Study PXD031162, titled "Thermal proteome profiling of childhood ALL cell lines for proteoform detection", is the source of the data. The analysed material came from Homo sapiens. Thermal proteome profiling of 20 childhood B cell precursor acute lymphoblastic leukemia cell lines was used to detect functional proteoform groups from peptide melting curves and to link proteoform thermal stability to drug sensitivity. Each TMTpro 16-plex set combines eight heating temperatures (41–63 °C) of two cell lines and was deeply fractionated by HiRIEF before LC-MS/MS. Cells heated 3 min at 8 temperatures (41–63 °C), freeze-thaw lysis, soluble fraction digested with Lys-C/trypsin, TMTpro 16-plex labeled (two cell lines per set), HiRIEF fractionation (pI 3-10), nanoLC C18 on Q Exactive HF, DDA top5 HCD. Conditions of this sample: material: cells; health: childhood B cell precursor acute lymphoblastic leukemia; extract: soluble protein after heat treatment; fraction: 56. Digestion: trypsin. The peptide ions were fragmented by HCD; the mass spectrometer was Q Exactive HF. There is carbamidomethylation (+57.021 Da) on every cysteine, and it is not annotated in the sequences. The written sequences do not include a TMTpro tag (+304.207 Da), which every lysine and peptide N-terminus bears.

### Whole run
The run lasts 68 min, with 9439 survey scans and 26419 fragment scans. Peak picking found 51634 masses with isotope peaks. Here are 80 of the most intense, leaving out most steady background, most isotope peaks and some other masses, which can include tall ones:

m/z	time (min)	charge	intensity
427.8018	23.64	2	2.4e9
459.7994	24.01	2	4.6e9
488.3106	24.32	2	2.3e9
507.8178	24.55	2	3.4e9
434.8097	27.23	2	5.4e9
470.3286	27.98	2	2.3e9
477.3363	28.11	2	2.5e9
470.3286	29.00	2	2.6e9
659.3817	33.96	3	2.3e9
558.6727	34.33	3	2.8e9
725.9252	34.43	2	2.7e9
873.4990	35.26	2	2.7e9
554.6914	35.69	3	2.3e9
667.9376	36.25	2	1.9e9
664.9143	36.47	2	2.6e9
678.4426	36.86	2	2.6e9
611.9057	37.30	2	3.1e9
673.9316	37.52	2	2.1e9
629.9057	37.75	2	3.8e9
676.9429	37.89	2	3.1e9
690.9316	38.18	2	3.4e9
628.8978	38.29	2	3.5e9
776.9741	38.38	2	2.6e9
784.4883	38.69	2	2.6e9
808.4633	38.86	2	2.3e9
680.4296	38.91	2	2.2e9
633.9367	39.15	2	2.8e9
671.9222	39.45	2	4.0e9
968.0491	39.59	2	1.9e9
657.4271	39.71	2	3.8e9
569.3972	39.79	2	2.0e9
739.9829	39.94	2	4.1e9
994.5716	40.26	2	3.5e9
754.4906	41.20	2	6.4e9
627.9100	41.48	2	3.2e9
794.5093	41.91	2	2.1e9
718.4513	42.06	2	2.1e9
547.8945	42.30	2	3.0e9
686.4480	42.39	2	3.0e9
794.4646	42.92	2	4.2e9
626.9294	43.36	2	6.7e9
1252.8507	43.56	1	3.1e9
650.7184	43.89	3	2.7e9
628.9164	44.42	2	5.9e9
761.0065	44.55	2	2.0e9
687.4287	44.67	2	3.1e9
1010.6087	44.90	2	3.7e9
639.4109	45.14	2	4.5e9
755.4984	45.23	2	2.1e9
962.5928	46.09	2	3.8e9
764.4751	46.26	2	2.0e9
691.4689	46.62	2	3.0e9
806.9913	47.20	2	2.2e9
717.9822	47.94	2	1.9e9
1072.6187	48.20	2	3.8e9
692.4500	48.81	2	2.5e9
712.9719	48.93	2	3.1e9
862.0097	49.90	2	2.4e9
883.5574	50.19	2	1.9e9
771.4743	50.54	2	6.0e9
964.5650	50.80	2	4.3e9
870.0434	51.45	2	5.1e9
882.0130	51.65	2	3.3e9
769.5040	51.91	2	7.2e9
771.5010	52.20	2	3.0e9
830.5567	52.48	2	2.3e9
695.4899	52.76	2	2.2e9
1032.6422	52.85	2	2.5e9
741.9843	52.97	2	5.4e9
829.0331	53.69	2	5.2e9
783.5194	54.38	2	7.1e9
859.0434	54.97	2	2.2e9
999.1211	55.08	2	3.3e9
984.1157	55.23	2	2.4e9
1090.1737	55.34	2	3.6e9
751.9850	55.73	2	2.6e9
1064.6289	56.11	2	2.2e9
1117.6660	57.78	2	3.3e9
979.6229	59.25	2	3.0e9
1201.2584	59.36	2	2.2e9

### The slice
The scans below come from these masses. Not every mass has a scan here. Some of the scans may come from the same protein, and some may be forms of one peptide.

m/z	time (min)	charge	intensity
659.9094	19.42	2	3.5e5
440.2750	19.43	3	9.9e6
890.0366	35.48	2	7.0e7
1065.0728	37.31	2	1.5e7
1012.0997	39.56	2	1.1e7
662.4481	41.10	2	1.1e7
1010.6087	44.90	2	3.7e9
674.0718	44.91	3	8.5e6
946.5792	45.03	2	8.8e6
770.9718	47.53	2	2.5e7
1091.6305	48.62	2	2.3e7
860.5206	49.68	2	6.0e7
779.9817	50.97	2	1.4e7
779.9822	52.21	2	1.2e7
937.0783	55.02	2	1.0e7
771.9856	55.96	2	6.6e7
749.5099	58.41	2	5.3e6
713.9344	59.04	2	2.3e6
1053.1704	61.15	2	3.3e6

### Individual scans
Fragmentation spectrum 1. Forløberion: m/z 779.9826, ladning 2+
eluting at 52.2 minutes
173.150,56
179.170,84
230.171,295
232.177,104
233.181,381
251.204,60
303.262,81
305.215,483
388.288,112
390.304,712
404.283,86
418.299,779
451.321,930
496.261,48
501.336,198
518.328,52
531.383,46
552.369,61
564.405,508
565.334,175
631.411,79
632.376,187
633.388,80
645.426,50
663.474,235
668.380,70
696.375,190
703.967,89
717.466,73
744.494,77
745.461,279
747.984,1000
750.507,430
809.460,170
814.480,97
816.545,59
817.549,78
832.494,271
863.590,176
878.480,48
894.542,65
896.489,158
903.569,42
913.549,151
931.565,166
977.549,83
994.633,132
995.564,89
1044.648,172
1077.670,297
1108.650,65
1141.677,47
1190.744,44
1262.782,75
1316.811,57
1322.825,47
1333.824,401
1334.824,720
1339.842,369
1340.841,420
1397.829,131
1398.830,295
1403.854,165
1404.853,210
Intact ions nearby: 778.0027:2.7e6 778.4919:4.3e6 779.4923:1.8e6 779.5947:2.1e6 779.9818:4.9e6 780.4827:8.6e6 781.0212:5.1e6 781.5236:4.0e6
Annotated peaks: 747.984 parent-CH4SO^2, 451.321 y1, 418.299 b1, 390.304 a1, 564.405 y2, 305.215 whole tag, 750.507 y4, 1077.670 y7-CH4SO, 745.461 b4-CH4SO, 832.494 b5-CH4SO, 663.474 y3, 501.336 b2-CH4SO, 696.375 b3, 632.376 b3-CH4SO, 863.590 y5, 565.334 b2, 1044.648 b7-CH4SO, 809.460 b4, 931.565 b6-CH4SO, 896.489 b5, 994.633 y6, 995.564 b6, 977.549 b6-H2O, 668.380 a3, 1108.650 b7, 878.480 b5-H2O, 1141.677 y7
Matches:
  IM(ox)MLSVLK (confidence 99%)

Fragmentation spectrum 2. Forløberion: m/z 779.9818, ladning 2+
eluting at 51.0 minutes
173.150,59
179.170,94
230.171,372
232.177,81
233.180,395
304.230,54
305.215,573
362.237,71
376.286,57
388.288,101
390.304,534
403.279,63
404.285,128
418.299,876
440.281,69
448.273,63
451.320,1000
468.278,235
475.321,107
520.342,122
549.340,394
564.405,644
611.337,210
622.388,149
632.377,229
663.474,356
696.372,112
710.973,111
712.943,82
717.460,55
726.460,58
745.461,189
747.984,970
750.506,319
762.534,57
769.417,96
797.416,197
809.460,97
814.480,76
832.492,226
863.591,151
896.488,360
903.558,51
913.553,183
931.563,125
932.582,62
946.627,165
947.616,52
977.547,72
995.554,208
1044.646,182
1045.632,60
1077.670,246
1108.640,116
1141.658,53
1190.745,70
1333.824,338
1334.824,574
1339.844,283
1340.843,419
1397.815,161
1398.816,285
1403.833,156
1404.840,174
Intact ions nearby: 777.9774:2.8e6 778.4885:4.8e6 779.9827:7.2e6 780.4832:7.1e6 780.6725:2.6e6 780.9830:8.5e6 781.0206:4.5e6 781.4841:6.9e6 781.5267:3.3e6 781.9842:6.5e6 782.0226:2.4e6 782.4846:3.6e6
Same precursor as scan 1. A modification may sit on another residue here, which would move the fragments between the two sites. The peaks in common include that scan's b6, b7, y1, y2, y3, y4, y5 and y7.
Annotated peaks: 451.320 y1, 747.984 parent-CH4SO^2, 418.299 b1, 564.405 y2, 305.215 whole tag, 390.304 a1, 549.340 b2, 896.488 b5, 663.474 y3, 750.506 y4, 1077.670 y7-CH4SO, 632.377 b3-CH4SO, 832.492 b5-CH4SO, 995.554 b6, 745.461 b4-CH4SO, 1044.646 b7-CH4SO, 946.627 y6-CH4SO, 863.591 y5, 931.563 b6-CH4SO, 1108.640 b7, 696.372 b3, 809.460 b4, 977.547 b6-H2O, 1141.658 y7
Matches:
  IMM(ox)LSVLK (confidence 99%)

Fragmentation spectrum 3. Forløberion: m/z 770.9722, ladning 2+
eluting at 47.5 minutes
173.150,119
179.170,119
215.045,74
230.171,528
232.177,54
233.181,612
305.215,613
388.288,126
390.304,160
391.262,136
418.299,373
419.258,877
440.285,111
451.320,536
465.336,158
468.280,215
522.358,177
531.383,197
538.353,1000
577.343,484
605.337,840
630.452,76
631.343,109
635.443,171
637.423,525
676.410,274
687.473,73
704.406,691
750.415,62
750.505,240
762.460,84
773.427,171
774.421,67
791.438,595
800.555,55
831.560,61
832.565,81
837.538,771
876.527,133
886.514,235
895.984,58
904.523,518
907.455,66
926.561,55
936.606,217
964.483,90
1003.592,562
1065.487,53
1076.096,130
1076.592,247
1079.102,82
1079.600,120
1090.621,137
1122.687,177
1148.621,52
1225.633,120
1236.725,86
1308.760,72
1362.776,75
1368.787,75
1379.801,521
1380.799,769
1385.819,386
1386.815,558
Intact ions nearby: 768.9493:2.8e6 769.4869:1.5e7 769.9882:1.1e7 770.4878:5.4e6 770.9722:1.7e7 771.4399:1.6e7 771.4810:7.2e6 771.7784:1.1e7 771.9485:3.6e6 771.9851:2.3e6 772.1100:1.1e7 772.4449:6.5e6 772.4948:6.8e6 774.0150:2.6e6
Annotated peaks: 538.353 y2, 419.258 b1, 605.337 b2, 837.538 y5, 704.406 b3, 305.215 whole tag, 791.438 b4, 1003.592 b6, 451.320 y1, 637.423 y3, 904.523 b5, 577.343 a2, 676.410 a3, 750.505 y4, 886.514 b5-H2O, 936.606 y6, 1122.687 y7, 773.427 b4-H2O, 1090.621 b7, 391.262 a1, 876.527 a5, 762.460 parent-NH3^2
Matches:
  NWVSLVSK (confidence 99%)

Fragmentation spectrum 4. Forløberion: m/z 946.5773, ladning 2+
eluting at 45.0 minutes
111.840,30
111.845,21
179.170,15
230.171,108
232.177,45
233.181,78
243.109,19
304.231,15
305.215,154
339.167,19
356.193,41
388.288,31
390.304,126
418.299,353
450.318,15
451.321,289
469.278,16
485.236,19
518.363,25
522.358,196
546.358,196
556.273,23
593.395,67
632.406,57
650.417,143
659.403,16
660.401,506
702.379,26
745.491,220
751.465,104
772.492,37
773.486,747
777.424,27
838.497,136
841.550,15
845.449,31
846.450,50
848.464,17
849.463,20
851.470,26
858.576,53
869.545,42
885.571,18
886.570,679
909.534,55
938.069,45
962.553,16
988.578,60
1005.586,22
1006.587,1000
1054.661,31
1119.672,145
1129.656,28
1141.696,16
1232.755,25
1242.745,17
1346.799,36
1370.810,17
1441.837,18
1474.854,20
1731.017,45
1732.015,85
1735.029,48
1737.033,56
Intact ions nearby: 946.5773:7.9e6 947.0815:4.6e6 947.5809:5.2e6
Annotated peaks: 1006.587 y8, 773.486 b4, 886.570 b5, 660.401 b3, 418.299 b1, 451.321 y1, 745.491 a4, 522.358 y2, 546.358 b2, 305.215 whole tag, 1119.672 y9, 650.417 y4, 838.497 y6, 390.304 a1, 751.465 y5, 593.395 y3, 988.578 y8-H2O, 632.406 a3, 909.534 y7, 858.576 a5, 938.069 parent-NH3^2, 869.545 b5-NH3, 356.193 QNI internal, 1346.799 y11, 1054.661 b7, 518.363 a2, 1232.755 y10, 1474.854 y12, 485.236 PASTGA internal, 243.109 QN internal, 1441.837 b12, 1370.810 b11, 1242.745 b9, 1141.696 b8, 469.278 QNII internal
Matches:
  LQNIIPASTGAAK (confidence 99%)

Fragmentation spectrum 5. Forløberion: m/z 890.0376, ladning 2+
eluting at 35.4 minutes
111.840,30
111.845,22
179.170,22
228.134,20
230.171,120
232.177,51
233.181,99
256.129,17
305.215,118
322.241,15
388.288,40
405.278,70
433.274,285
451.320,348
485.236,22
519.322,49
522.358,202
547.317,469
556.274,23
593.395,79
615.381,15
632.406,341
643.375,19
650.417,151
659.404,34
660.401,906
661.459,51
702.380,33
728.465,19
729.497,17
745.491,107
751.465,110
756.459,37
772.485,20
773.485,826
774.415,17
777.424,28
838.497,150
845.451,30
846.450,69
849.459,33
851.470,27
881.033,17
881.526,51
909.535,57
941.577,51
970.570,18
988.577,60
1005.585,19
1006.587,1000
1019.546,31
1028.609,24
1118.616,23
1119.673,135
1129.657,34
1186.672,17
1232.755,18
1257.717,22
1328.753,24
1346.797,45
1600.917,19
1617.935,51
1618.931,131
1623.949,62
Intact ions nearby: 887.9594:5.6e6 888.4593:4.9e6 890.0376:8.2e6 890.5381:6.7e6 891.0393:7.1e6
Compared with scan 4, the neutral mass is about 113.08 Da lighter. Shared peaks include scan 4's y4, y5, y6, y7, y8, y9, y10 and y11. Moved by the same mass: that scan's b2 to 433.274 (b1 here), b3 to 547.317 (b2 here), b4 to 660.401 (b3 here), b5 to 773.485 (b4 here), b7 to 941.577 (b6 here).
Annotated peaks: 1006.587 y8, 660.401 b3, 773.485 b4, 547.317 b2, 451.320 y1, 632.406 a3, 433.274 b1, 522.358 y2, 650.417 y4, 838.497 y6, 1119.673 y9, 305.215 whole tag, 751.465 y5, 745.491 a4, 593.395 y3, 405.278 a1, 988.577 y8-H2O, 909.535 y7, 941.577 b6, 881.526 parent-NH3^2, 519.322 a2, 1346.797 y11, 756.459 b4-NH3, 1129.657 b8, 1028.609 b7, 1328.753 b11, 485.236 PASTGA internal, 1257.717 b10, 228.134 NI internal, 643.375 b3-NH3, 1232.755 y10, 1186.672 b9, 881.033 parent-H2O^2, 256.129 PAS internal
Matches:
  QNIIPASTGAAK (confidence 99%)

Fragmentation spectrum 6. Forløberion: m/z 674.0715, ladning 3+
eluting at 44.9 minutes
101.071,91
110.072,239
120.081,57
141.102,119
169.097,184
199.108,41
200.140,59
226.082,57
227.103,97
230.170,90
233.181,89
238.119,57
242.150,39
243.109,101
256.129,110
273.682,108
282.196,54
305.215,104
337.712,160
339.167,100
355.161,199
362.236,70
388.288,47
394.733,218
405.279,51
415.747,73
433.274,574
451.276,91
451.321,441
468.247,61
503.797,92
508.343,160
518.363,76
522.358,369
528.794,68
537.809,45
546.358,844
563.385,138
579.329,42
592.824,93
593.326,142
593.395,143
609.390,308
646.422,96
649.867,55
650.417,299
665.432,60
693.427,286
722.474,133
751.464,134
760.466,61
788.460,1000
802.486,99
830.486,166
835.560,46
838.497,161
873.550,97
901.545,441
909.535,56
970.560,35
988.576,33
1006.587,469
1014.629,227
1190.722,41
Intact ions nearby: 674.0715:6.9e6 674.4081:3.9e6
Relative to scan 4, the neutral mass is about 128.05 Da heavier. The peaks in common include that scan's y1, y2, y3, y4, y5, y6, y7 and y8. Shifted by that mass: that scan's b1 to 546.358 (b3 here), b3 to 788.460 (b5 here), b4 to 901.545 (b6 here), b5 to 1014.629 (b7 here).
Annotated peaks: 788.460 b5, 546.358 b3, 433.274 b2, 1006.587 y8, 451.321 y1, 901.545 b6, 522.358 y2, 650.417 y4, 1014.629 b7, 169.097 PA internal, 838.497 y6, 593.395 y3, 751.464 y5, 141.102 PA-CO internal, 256.129 PAS internal, 305.215 whole tag, 243.109 QN internal, 873.550 a6, 503.797 y8^2, 101.071 immonium Q, 518.363 a3, 362.236 b1, 760.466 a5, 238.119 PAS-H2O internal, 909.535 y7, 405.279 a2, 242.150 LQ internal, 988.576 y8-H2O
Matches:
  GALQNIIPASTGAAK (confidence 99%)

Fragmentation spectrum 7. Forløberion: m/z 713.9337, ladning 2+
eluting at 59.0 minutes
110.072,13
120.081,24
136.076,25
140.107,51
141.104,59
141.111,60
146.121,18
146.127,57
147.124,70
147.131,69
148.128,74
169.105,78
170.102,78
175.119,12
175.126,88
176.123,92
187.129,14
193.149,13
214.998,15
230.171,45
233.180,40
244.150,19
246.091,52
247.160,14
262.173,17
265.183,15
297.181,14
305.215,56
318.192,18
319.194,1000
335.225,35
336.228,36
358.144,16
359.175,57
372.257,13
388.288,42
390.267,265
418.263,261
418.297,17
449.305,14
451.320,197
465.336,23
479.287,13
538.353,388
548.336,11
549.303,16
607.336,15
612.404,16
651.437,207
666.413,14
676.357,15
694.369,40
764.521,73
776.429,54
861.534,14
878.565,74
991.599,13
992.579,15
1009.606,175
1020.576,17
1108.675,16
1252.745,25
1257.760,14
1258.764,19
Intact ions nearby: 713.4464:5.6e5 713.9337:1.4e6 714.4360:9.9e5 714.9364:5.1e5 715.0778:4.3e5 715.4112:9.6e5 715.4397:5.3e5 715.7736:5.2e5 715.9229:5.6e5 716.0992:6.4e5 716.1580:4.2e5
Annotated peaks: nothing assigned
Matches: unassigned

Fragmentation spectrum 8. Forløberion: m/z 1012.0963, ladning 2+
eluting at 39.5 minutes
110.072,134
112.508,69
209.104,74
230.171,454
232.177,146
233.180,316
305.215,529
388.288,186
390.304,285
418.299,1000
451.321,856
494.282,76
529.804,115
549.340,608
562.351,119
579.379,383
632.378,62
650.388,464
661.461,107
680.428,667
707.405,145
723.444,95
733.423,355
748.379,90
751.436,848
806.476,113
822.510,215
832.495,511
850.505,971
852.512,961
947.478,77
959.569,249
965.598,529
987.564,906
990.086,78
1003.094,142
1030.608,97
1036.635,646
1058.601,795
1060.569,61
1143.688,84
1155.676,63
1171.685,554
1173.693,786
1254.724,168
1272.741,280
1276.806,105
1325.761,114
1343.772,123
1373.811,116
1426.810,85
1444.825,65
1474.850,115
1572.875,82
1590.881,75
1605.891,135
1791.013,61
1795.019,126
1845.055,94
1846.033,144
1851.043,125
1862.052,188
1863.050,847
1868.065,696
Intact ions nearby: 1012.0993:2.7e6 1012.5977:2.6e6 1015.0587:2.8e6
Annotated peaks: 418.299 b1, 850.505 b5, 852.512 y5, 987.564 b6, 451.321 y1, 751.436 b4, 1058.601 b7, 1173.693 y8, 680.428 y3, 1036.635 y7, 549.340 b2, 1171.685 b8, 965.598 y6, 305.215 whole tag, 832.495 b5-H2O, 650.388 b3, 579.379 y2, 733.423 b4-H2O, 390.304 a1, 1272.741 b9, 959.569 a6, 822.510 a5, 1254.724 b9-H2O, 1003.094 parent-H2O^2, 1605.891 y12, 110.072 immonium H, 1343.772 b10, 562.351 y2-NH3, 1373.811 y10, 529.804 b7^2, 1474.850 y11, 1325.761 b10-H2O, 1030.608 a7, 723.444 a4, 1426.810 b11-H2O, 1143.688 a8, 1572.875 b12, 494.282 b6^2, 209.104 HA internal, 1444.825 b11, 1155.676 y8-H2O, 632.378 b3-H2O
Matches:
  LMTTVHAITATQK (confidence 99%)

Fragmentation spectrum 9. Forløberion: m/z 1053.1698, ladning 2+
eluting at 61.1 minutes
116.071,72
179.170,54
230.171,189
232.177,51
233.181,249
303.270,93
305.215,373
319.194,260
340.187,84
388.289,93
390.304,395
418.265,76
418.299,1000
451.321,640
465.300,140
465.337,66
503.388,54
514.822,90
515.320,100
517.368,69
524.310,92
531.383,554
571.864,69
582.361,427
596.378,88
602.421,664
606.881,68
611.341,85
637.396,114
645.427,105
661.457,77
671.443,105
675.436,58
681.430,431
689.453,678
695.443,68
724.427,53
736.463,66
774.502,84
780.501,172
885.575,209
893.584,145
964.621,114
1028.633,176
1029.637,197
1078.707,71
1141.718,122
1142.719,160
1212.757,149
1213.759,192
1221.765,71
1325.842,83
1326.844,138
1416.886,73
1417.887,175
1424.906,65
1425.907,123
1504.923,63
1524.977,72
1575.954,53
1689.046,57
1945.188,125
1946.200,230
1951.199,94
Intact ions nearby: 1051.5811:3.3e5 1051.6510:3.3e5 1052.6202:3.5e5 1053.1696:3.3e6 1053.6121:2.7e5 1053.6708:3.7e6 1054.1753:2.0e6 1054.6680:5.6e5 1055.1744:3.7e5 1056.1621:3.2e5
Annotated peaks: 418.299 b1, 689.453 b4, 602.421 b3, 451.321 y1, 531.383 b2, 681.430 y3, 582.361 y2, 390.304 a1, 305.215 whole tag, 885.575 b6, 1029.637 b7 13C, 1213.759 b9 13C, 1028.633 b7, 780.501 y4, 1142.719 b8 13C, 1212.757 b9, 893.584 y5, 1141.718 b8, 637.396 PVE(me)LAL internal, 964.621 y6, 671.443 b4-H2O, 524.310 PVE(me)LA internal, 340.187 PVE(me) internal, 1325.842 b10, 661.457 a4, 1416.886 y10, 1424.906 b11, 503.388 a2
Matches:
  ILASPVE(me)LALVVMK (confidence 90%)

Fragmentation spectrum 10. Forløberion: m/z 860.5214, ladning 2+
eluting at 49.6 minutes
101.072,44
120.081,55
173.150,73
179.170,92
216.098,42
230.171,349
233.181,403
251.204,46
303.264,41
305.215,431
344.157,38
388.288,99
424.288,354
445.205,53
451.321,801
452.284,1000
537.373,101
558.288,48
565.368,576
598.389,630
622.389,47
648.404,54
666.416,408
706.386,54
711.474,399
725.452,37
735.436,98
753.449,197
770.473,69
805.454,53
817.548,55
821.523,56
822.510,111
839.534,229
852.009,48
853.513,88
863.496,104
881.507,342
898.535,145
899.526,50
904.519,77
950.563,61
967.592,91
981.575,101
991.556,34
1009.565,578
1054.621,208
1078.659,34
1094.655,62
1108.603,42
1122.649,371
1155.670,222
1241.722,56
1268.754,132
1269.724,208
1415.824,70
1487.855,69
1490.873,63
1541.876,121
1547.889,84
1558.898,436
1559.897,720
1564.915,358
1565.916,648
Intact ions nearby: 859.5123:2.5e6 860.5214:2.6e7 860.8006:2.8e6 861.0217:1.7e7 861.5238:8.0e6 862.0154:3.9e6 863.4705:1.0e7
Annotated peaks: 452.284 b1, 451.321 y1, 598.389 y2, 1009.565 b6, 565.368 b2, 305.215 whole tag, 666.416 b3, 711.474 y3, 1122.649 b7, 424.288 a1, 881.507 b5, 839.534 y4, 1155.670 y7, 1269.724 b8, 1054.621 y6, 753.449 b4, 1268.754 y8, 822.510 y4-NH3, 863.496 b5-H2O, 537.373 a2, 981.575 a6, 735.436 b4-H2O, 967.592 y5, 853.513 a5, 1094.655 a7, 950.563 y5-NH3, 1241.722 a8, 821.523 y4-H2O, 120.081 immonium F, 648.404 b3-H2O, 445.205 TSQQ internal, 852.009 parent-NH3^2, 101.072 immonium Q, 216.098 SQ internal, 344.157 SQQ internal, 725.452 a4, 991.556 b6-H2O
Matches:
  FLTSQQLFK (confidence 99%)

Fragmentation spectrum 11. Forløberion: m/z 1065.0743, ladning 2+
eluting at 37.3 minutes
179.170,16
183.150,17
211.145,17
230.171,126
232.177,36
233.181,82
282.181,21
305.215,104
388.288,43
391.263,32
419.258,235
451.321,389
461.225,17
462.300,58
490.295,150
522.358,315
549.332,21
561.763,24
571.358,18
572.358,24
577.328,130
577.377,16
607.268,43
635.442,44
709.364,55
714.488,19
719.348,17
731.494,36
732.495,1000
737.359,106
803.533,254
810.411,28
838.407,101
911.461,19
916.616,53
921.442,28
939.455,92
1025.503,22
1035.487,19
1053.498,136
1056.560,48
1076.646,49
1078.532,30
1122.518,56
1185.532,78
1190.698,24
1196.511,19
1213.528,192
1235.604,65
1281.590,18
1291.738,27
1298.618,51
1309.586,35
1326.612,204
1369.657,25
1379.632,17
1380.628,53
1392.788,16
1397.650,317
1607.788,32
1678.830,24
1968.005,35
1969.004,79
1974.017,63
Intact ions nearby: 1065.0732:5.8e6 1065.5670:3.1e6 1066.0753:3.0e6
Annotated peaks: 732.495 y4, 451.321 y1, 1397.650 b10, 522.358 y2, 803.533 y5, 419.258 b1, 1326.612 b9, 1213.528 b8, 490.295 b2, 1053.498 b7, 577.328 b3, 737.359 b4, 305.215 whole tag, 838.407 b5, 939.455 b6, 1185.532 a8, 462.300 a2, 709.364 a4, 916.616 y6, 1380.628 b10-NH3, 1298.618 a9, 1076.646 y7, 1056.560 parent-NH3^2, 635.442 y3, 1309.586 b9-NH3, 1607.788 b12, 391.263 a1, 921.442 b6-H2O, 810.411 a5, 1291.738 y9, 1369.657 a10, 1190.698 y8, 1678.830 b13, 1025.503 a7, 549.332 a3, 282.181 LAP internal, 1196.511 b8-NH3, 911.461 a6, 1035.487 b7-H2O, 714.488 y4-H2O, 1379.632 b10-H2O, 719.348 b4-H2O, 183.150 PL-CO internal, 211.145 PL internal, 1392.788 y10
Matches:
  NASCTTNCLAPLAK (confidence 99%)

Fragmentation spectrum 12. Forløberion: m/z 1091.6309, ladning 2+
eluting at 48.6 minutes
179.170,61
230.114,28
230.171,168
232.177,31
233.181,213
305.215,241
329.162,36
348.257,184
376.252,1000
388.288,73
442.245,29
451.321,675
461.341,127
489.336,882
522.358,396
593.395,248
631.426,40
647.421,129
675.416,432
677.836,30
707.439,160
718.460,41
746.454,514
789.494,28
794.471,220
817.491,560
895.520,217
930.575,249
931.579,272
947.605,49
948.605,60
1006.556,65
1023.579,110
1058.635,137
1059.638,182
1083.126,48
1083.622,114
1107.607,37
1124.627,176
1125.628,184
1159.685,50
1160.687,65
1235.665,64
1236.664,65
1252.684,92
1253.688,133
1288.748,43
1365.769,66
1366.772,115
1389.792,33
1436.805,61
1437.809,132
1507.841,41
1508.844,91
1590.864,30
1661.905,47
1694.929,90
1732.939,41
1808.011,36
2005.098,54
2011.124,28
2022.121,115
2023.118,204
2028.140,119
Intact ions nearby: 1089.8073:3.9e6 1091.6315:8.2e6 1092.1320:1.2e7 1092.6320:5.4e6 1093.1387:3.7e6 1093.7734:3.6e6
Annotated peaks: 376.252 b1, 489.336 b2, 451.321 y1, 817.491 b5, 746.454 b4, 675.416 b3, 522.358 y2, 931.579 b6 13C, 930.575 b6, 593.395 y3, 305.215 whole tag, 794.471 y5, 895.520 y6, 348.257 a1, 1125.628 y8 13C, 1124.627 y8, 707.439 y4, 1058.635 b7, 1253.688 y9 13C, 647.421 a3, 461.341 a2, 1083.622 parent-NH3^2 13C, 1023.579 y7, 1252.684 y9, 1365.769 y10, 1006.556 y7-NH3, 1236.664 y9-NH3 13C, 1160.687 b8 13C, 1235.665 y9-NH3, 1436.805 y11, 1159.685 b8, 1083.126 parent-NH3^2, 718.460 a4, 1507.841 y12, 1107.607 y8-NH3, 329.162 WAA internal, 442.245 IWAA internal, 789.494 a5, 230.114 QT internal
Matches:
  AIWAALQTQTSNAAK (confidence 99%)

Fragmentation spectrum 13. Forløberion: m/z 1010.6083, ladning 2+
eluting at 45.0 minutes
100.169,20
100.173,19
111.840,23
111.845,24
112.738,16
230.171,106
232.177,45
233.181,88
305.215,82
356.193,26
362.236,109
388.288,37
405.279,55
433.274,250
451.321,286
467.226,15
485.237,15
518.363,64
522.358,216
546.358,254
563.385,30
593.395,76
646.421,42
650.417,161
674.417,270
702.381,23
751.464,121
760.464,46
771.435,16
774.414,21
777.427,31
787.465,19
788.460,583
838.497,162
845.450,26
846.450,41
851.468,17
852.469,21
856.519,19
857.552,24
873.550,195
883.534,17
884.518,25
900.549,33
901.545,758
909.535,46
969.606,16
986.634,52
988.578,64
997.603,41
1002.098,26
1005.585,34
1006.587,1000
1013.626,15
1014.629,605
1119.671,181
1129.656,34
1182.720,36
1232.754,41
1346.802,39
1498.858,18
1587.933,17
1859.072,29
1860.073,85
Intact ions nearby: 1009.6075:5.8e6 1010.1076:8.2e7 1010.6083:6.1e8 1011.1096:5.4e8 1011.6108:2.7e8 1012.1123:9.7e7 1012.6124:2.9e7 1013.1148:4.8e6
The same neutral mass as scan 6, in a different charge state and at about the same time. The peaks in common include that scan's y1, y2, y3, y4, y5, y6, y7 and y8.
Annotated peaks: 1006.587 y8, 901.545 b6, 1014.629 b7, 788.460 b5, 451.321 y1, 674.417 b4, 546.358 b3, 433.274 b2, 522.358 y2, 873.550 a6, 1119.671 y9, 838.497 y6, 650.417 y4, 751.464 y5, 362.236 b1, 305.215 whole tag, 593.395 y3, 518.363 a3, 988.578 y8-H2O, 405.279 a2, 986.634 a7, 909.535 y7, 760.464 a5, 646.421 a4, 997.603 b7-NH3, 1232.754 y10, 1346.802 y11, 1182.720 b9, 1002.098 parent-NH3^2, 356.193 LQN internal, 884.518 b6-NH3, 1498.858 b13, 1587.933 y13, 883.534 b6-H2O, 771.435 b5-NH3, 485.237 PASTGA internal
Matches:
  GALQNIIPASTGAAK (confidence 99%)

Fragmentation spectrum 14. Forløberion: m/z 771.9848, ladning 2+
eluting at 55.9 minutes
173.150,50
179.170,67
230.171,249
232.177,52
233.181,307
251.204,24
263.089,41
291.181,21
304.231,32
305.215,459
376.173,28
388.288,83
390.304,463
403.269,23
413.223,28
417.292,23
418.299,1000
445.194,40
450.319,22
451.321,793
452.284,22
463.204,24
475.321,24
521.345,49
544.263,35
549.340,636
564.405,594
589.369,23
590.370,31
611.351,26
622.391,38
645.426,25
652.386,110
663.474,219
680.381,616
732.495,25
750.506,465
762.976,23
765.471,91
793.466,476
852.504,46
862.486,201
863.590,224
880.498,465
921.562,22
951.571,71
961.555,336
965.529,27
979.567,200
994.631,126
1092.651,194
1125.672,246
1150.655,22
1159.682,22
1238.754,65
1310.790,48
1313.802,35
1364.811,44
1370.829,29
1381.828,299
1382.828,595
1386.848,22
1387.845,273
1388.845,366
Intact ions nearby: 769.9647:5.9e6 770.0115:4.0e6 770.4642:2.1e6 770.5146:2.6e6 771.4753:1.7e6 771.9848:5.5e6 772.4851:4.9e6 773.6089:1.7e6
Relative to scan 2, the neutral mass is about 15.99 Da lighter. The peaks in common include scan 2's b1, b2, y1, y2, y3, y4 and y5. Shifted by that mass: scan 2's b3 to 680.381, b4 to 793.466, b5 to 880.498, b6 to 979.567, b7 to 1092.651.
Annotated peaks: 418.299 b1, 451.321 y1, 549.340 b2, 680.381 b3, 564.405 y2, 793.466 b4, 750.506 y4, 880.498 b5, 390.304 a1, 305.215 whole tag, 961.555 b6-H2O, 1125.672 y7, 863.590 y5, 663.474 y3, 862.486 b5-H2O, 979.567 b6, 1092.651 b7, 994.631 y6, 652.386 a3, 765.471 a4, 951.571 a6, 521.345 a2, 852.504 a5, 263.089 MM internal, 376.173 MML internal, 732.495 y4-H2O, 463.204 MMLS internal, 762.976 parent-H2O^2
Matches:
  IMMLSVLK (confidence 99%)

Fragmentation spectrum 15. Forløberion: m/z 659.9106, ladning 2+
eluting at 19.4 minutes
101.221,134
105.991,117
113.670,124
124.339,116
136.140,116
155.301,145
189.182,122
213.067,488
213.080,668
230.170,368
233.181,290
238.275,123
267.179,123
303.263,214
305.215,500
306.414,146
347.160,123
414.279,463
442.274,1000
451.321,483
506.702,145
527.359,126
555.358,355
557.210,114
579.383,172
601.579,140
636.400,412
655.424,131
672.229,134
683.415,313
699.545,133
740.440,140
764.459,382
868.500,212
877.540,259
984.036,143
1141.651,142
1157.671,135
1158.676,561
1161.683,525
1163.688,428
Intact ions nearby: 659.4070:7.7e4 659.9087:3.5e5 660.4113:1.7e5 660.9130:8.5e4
Annotated peaks: 442.274 b1, 305.215 whole tag, 451.321 y1, 414.279 a1, 636.400 y4, 764.459 y5, 555.358 b2, 683.415 b3, 877.540 y6, 868.500 b6, 579.383 y3, 740.440 b4, 655.424 a3, 527.359 a2
Matches:
  HLQGGAK (confidence 98%)

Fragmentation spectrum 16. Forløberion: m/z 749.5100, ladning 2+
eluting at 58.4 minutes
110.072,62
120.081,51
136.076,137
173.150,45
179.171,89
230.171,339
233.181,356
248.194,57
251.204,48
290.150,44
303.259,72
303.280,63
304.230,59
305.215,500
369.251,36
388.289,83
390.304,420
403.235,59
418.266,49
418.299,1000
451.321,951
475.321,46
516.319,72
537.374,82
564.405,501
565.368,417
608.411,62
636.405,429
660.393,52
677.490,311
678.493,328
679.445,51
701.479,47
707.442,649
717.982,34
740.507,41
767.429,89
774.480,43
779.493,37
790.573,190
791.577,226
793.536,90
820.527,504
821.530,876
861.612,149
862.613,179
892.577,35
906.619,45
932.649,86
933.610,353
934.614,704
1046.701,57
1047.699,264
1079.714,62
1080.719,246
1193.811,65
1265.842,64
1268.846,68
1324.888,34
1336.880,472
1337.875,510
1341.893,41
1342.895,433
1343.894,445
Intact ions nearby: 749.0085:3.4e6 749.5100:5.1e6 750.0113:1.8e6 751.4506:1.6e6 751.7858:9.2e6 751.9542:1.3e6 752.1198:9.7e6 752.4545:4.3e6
Annotated peaks: 418.299 b1, 451.321 y1, 821.530 b5 13C, 934.614 b6 13C, 707.442 b4, 820.527 b5, 564.405 y2, 305.215 whole tag, 636.405 b3, 390.304 a1, 565.368 b2, 933.610 b6, 678.493 y3 13C, 677.490 y3, 1047.699 b7 13C, 1080.719 y7 13C, 791.577 y4 13C, 790.573 y4, 862.613 y5 13C, 861.612 y5, 932.649 y6, 537.374 a2, 1079.714 y7, 608.411 a3, 403.235 FAAL internal, 1046.701 b7, 120.081 immonium F, 679.445 a4, 290.150 FAA internal, 369.251 AALL internal
Matches:
  LFAALLIK with an M+1 precursor (confidence 99%)

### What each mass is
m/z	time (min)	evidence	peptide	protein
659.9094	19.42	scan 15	HLQGGAK	GAPDH
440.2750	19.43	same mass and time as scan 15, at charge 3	HLQGGAK	GAPDH
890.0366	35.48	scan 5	QNIIPASTGAAK	GAPDH (or a close relative)
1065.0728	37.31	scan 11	NASCTTNCLAPLAK	GAPDH (or a close relative)
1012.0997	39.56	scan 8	LMTTVHAITATQK	GAPDH
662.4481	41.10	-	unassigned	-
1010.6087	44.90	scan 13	GALQNIIPASTGAAK	GAPDH
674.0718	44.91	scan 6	GALQNIIPASTGAAK	GAPDH
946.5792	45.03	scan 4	LQNIIPASTGAAK	GAPDH
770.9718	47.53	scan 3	NWVSLVSK	BCAS2
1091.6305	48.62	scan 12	AIWAALQTQTSNAAK	UGGT1
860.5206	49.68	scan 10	FLTSQQLFK	ARFGEF1
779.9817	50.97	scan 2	IMM(ox)LSVLK	UGGT1
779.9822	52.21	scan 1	IM(ox)MLSVLK	UGGT1
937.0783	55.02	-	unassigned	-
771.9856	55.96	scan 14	IMMLSVLK	UGGT1
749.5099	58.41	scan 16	LFAALLIK with an M+1 precursor	ARFGEF1
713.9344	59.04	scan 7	unassigned	-
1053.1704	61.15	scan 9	ILASPVE(me)LALVVMK	UGGT1

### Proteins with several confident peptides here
- Scans 1, 2, 9, 12 and 14: 3 peptides of UDP-glucose:glycoprotein glucosyltransferase 1 (UGGT1, Q9NYU2). These scans cover residues 334-347, 813-827 and 1273-1280 of its 1555 residues.
- Scans 4, 5, 6, 8, 11, 13 and 15: 6 peptides of Glyceraldehyde-3-phosphate dehydrogenase (GAPDH, P04406). These scans cover residues 111-117, 149-162, 174-186 and 201-215 of its 335 residues. 2 of the peptides could also come from a close relative.
- Scans 10 and 16: 2 peptides of Brefeldin A-inhibited guanine nucleotide-exchange protein 1 (ARFGEF1, Q9Y6D6). These scans cover residues 1613-1620 and 1673-1681 of its 1849 residues.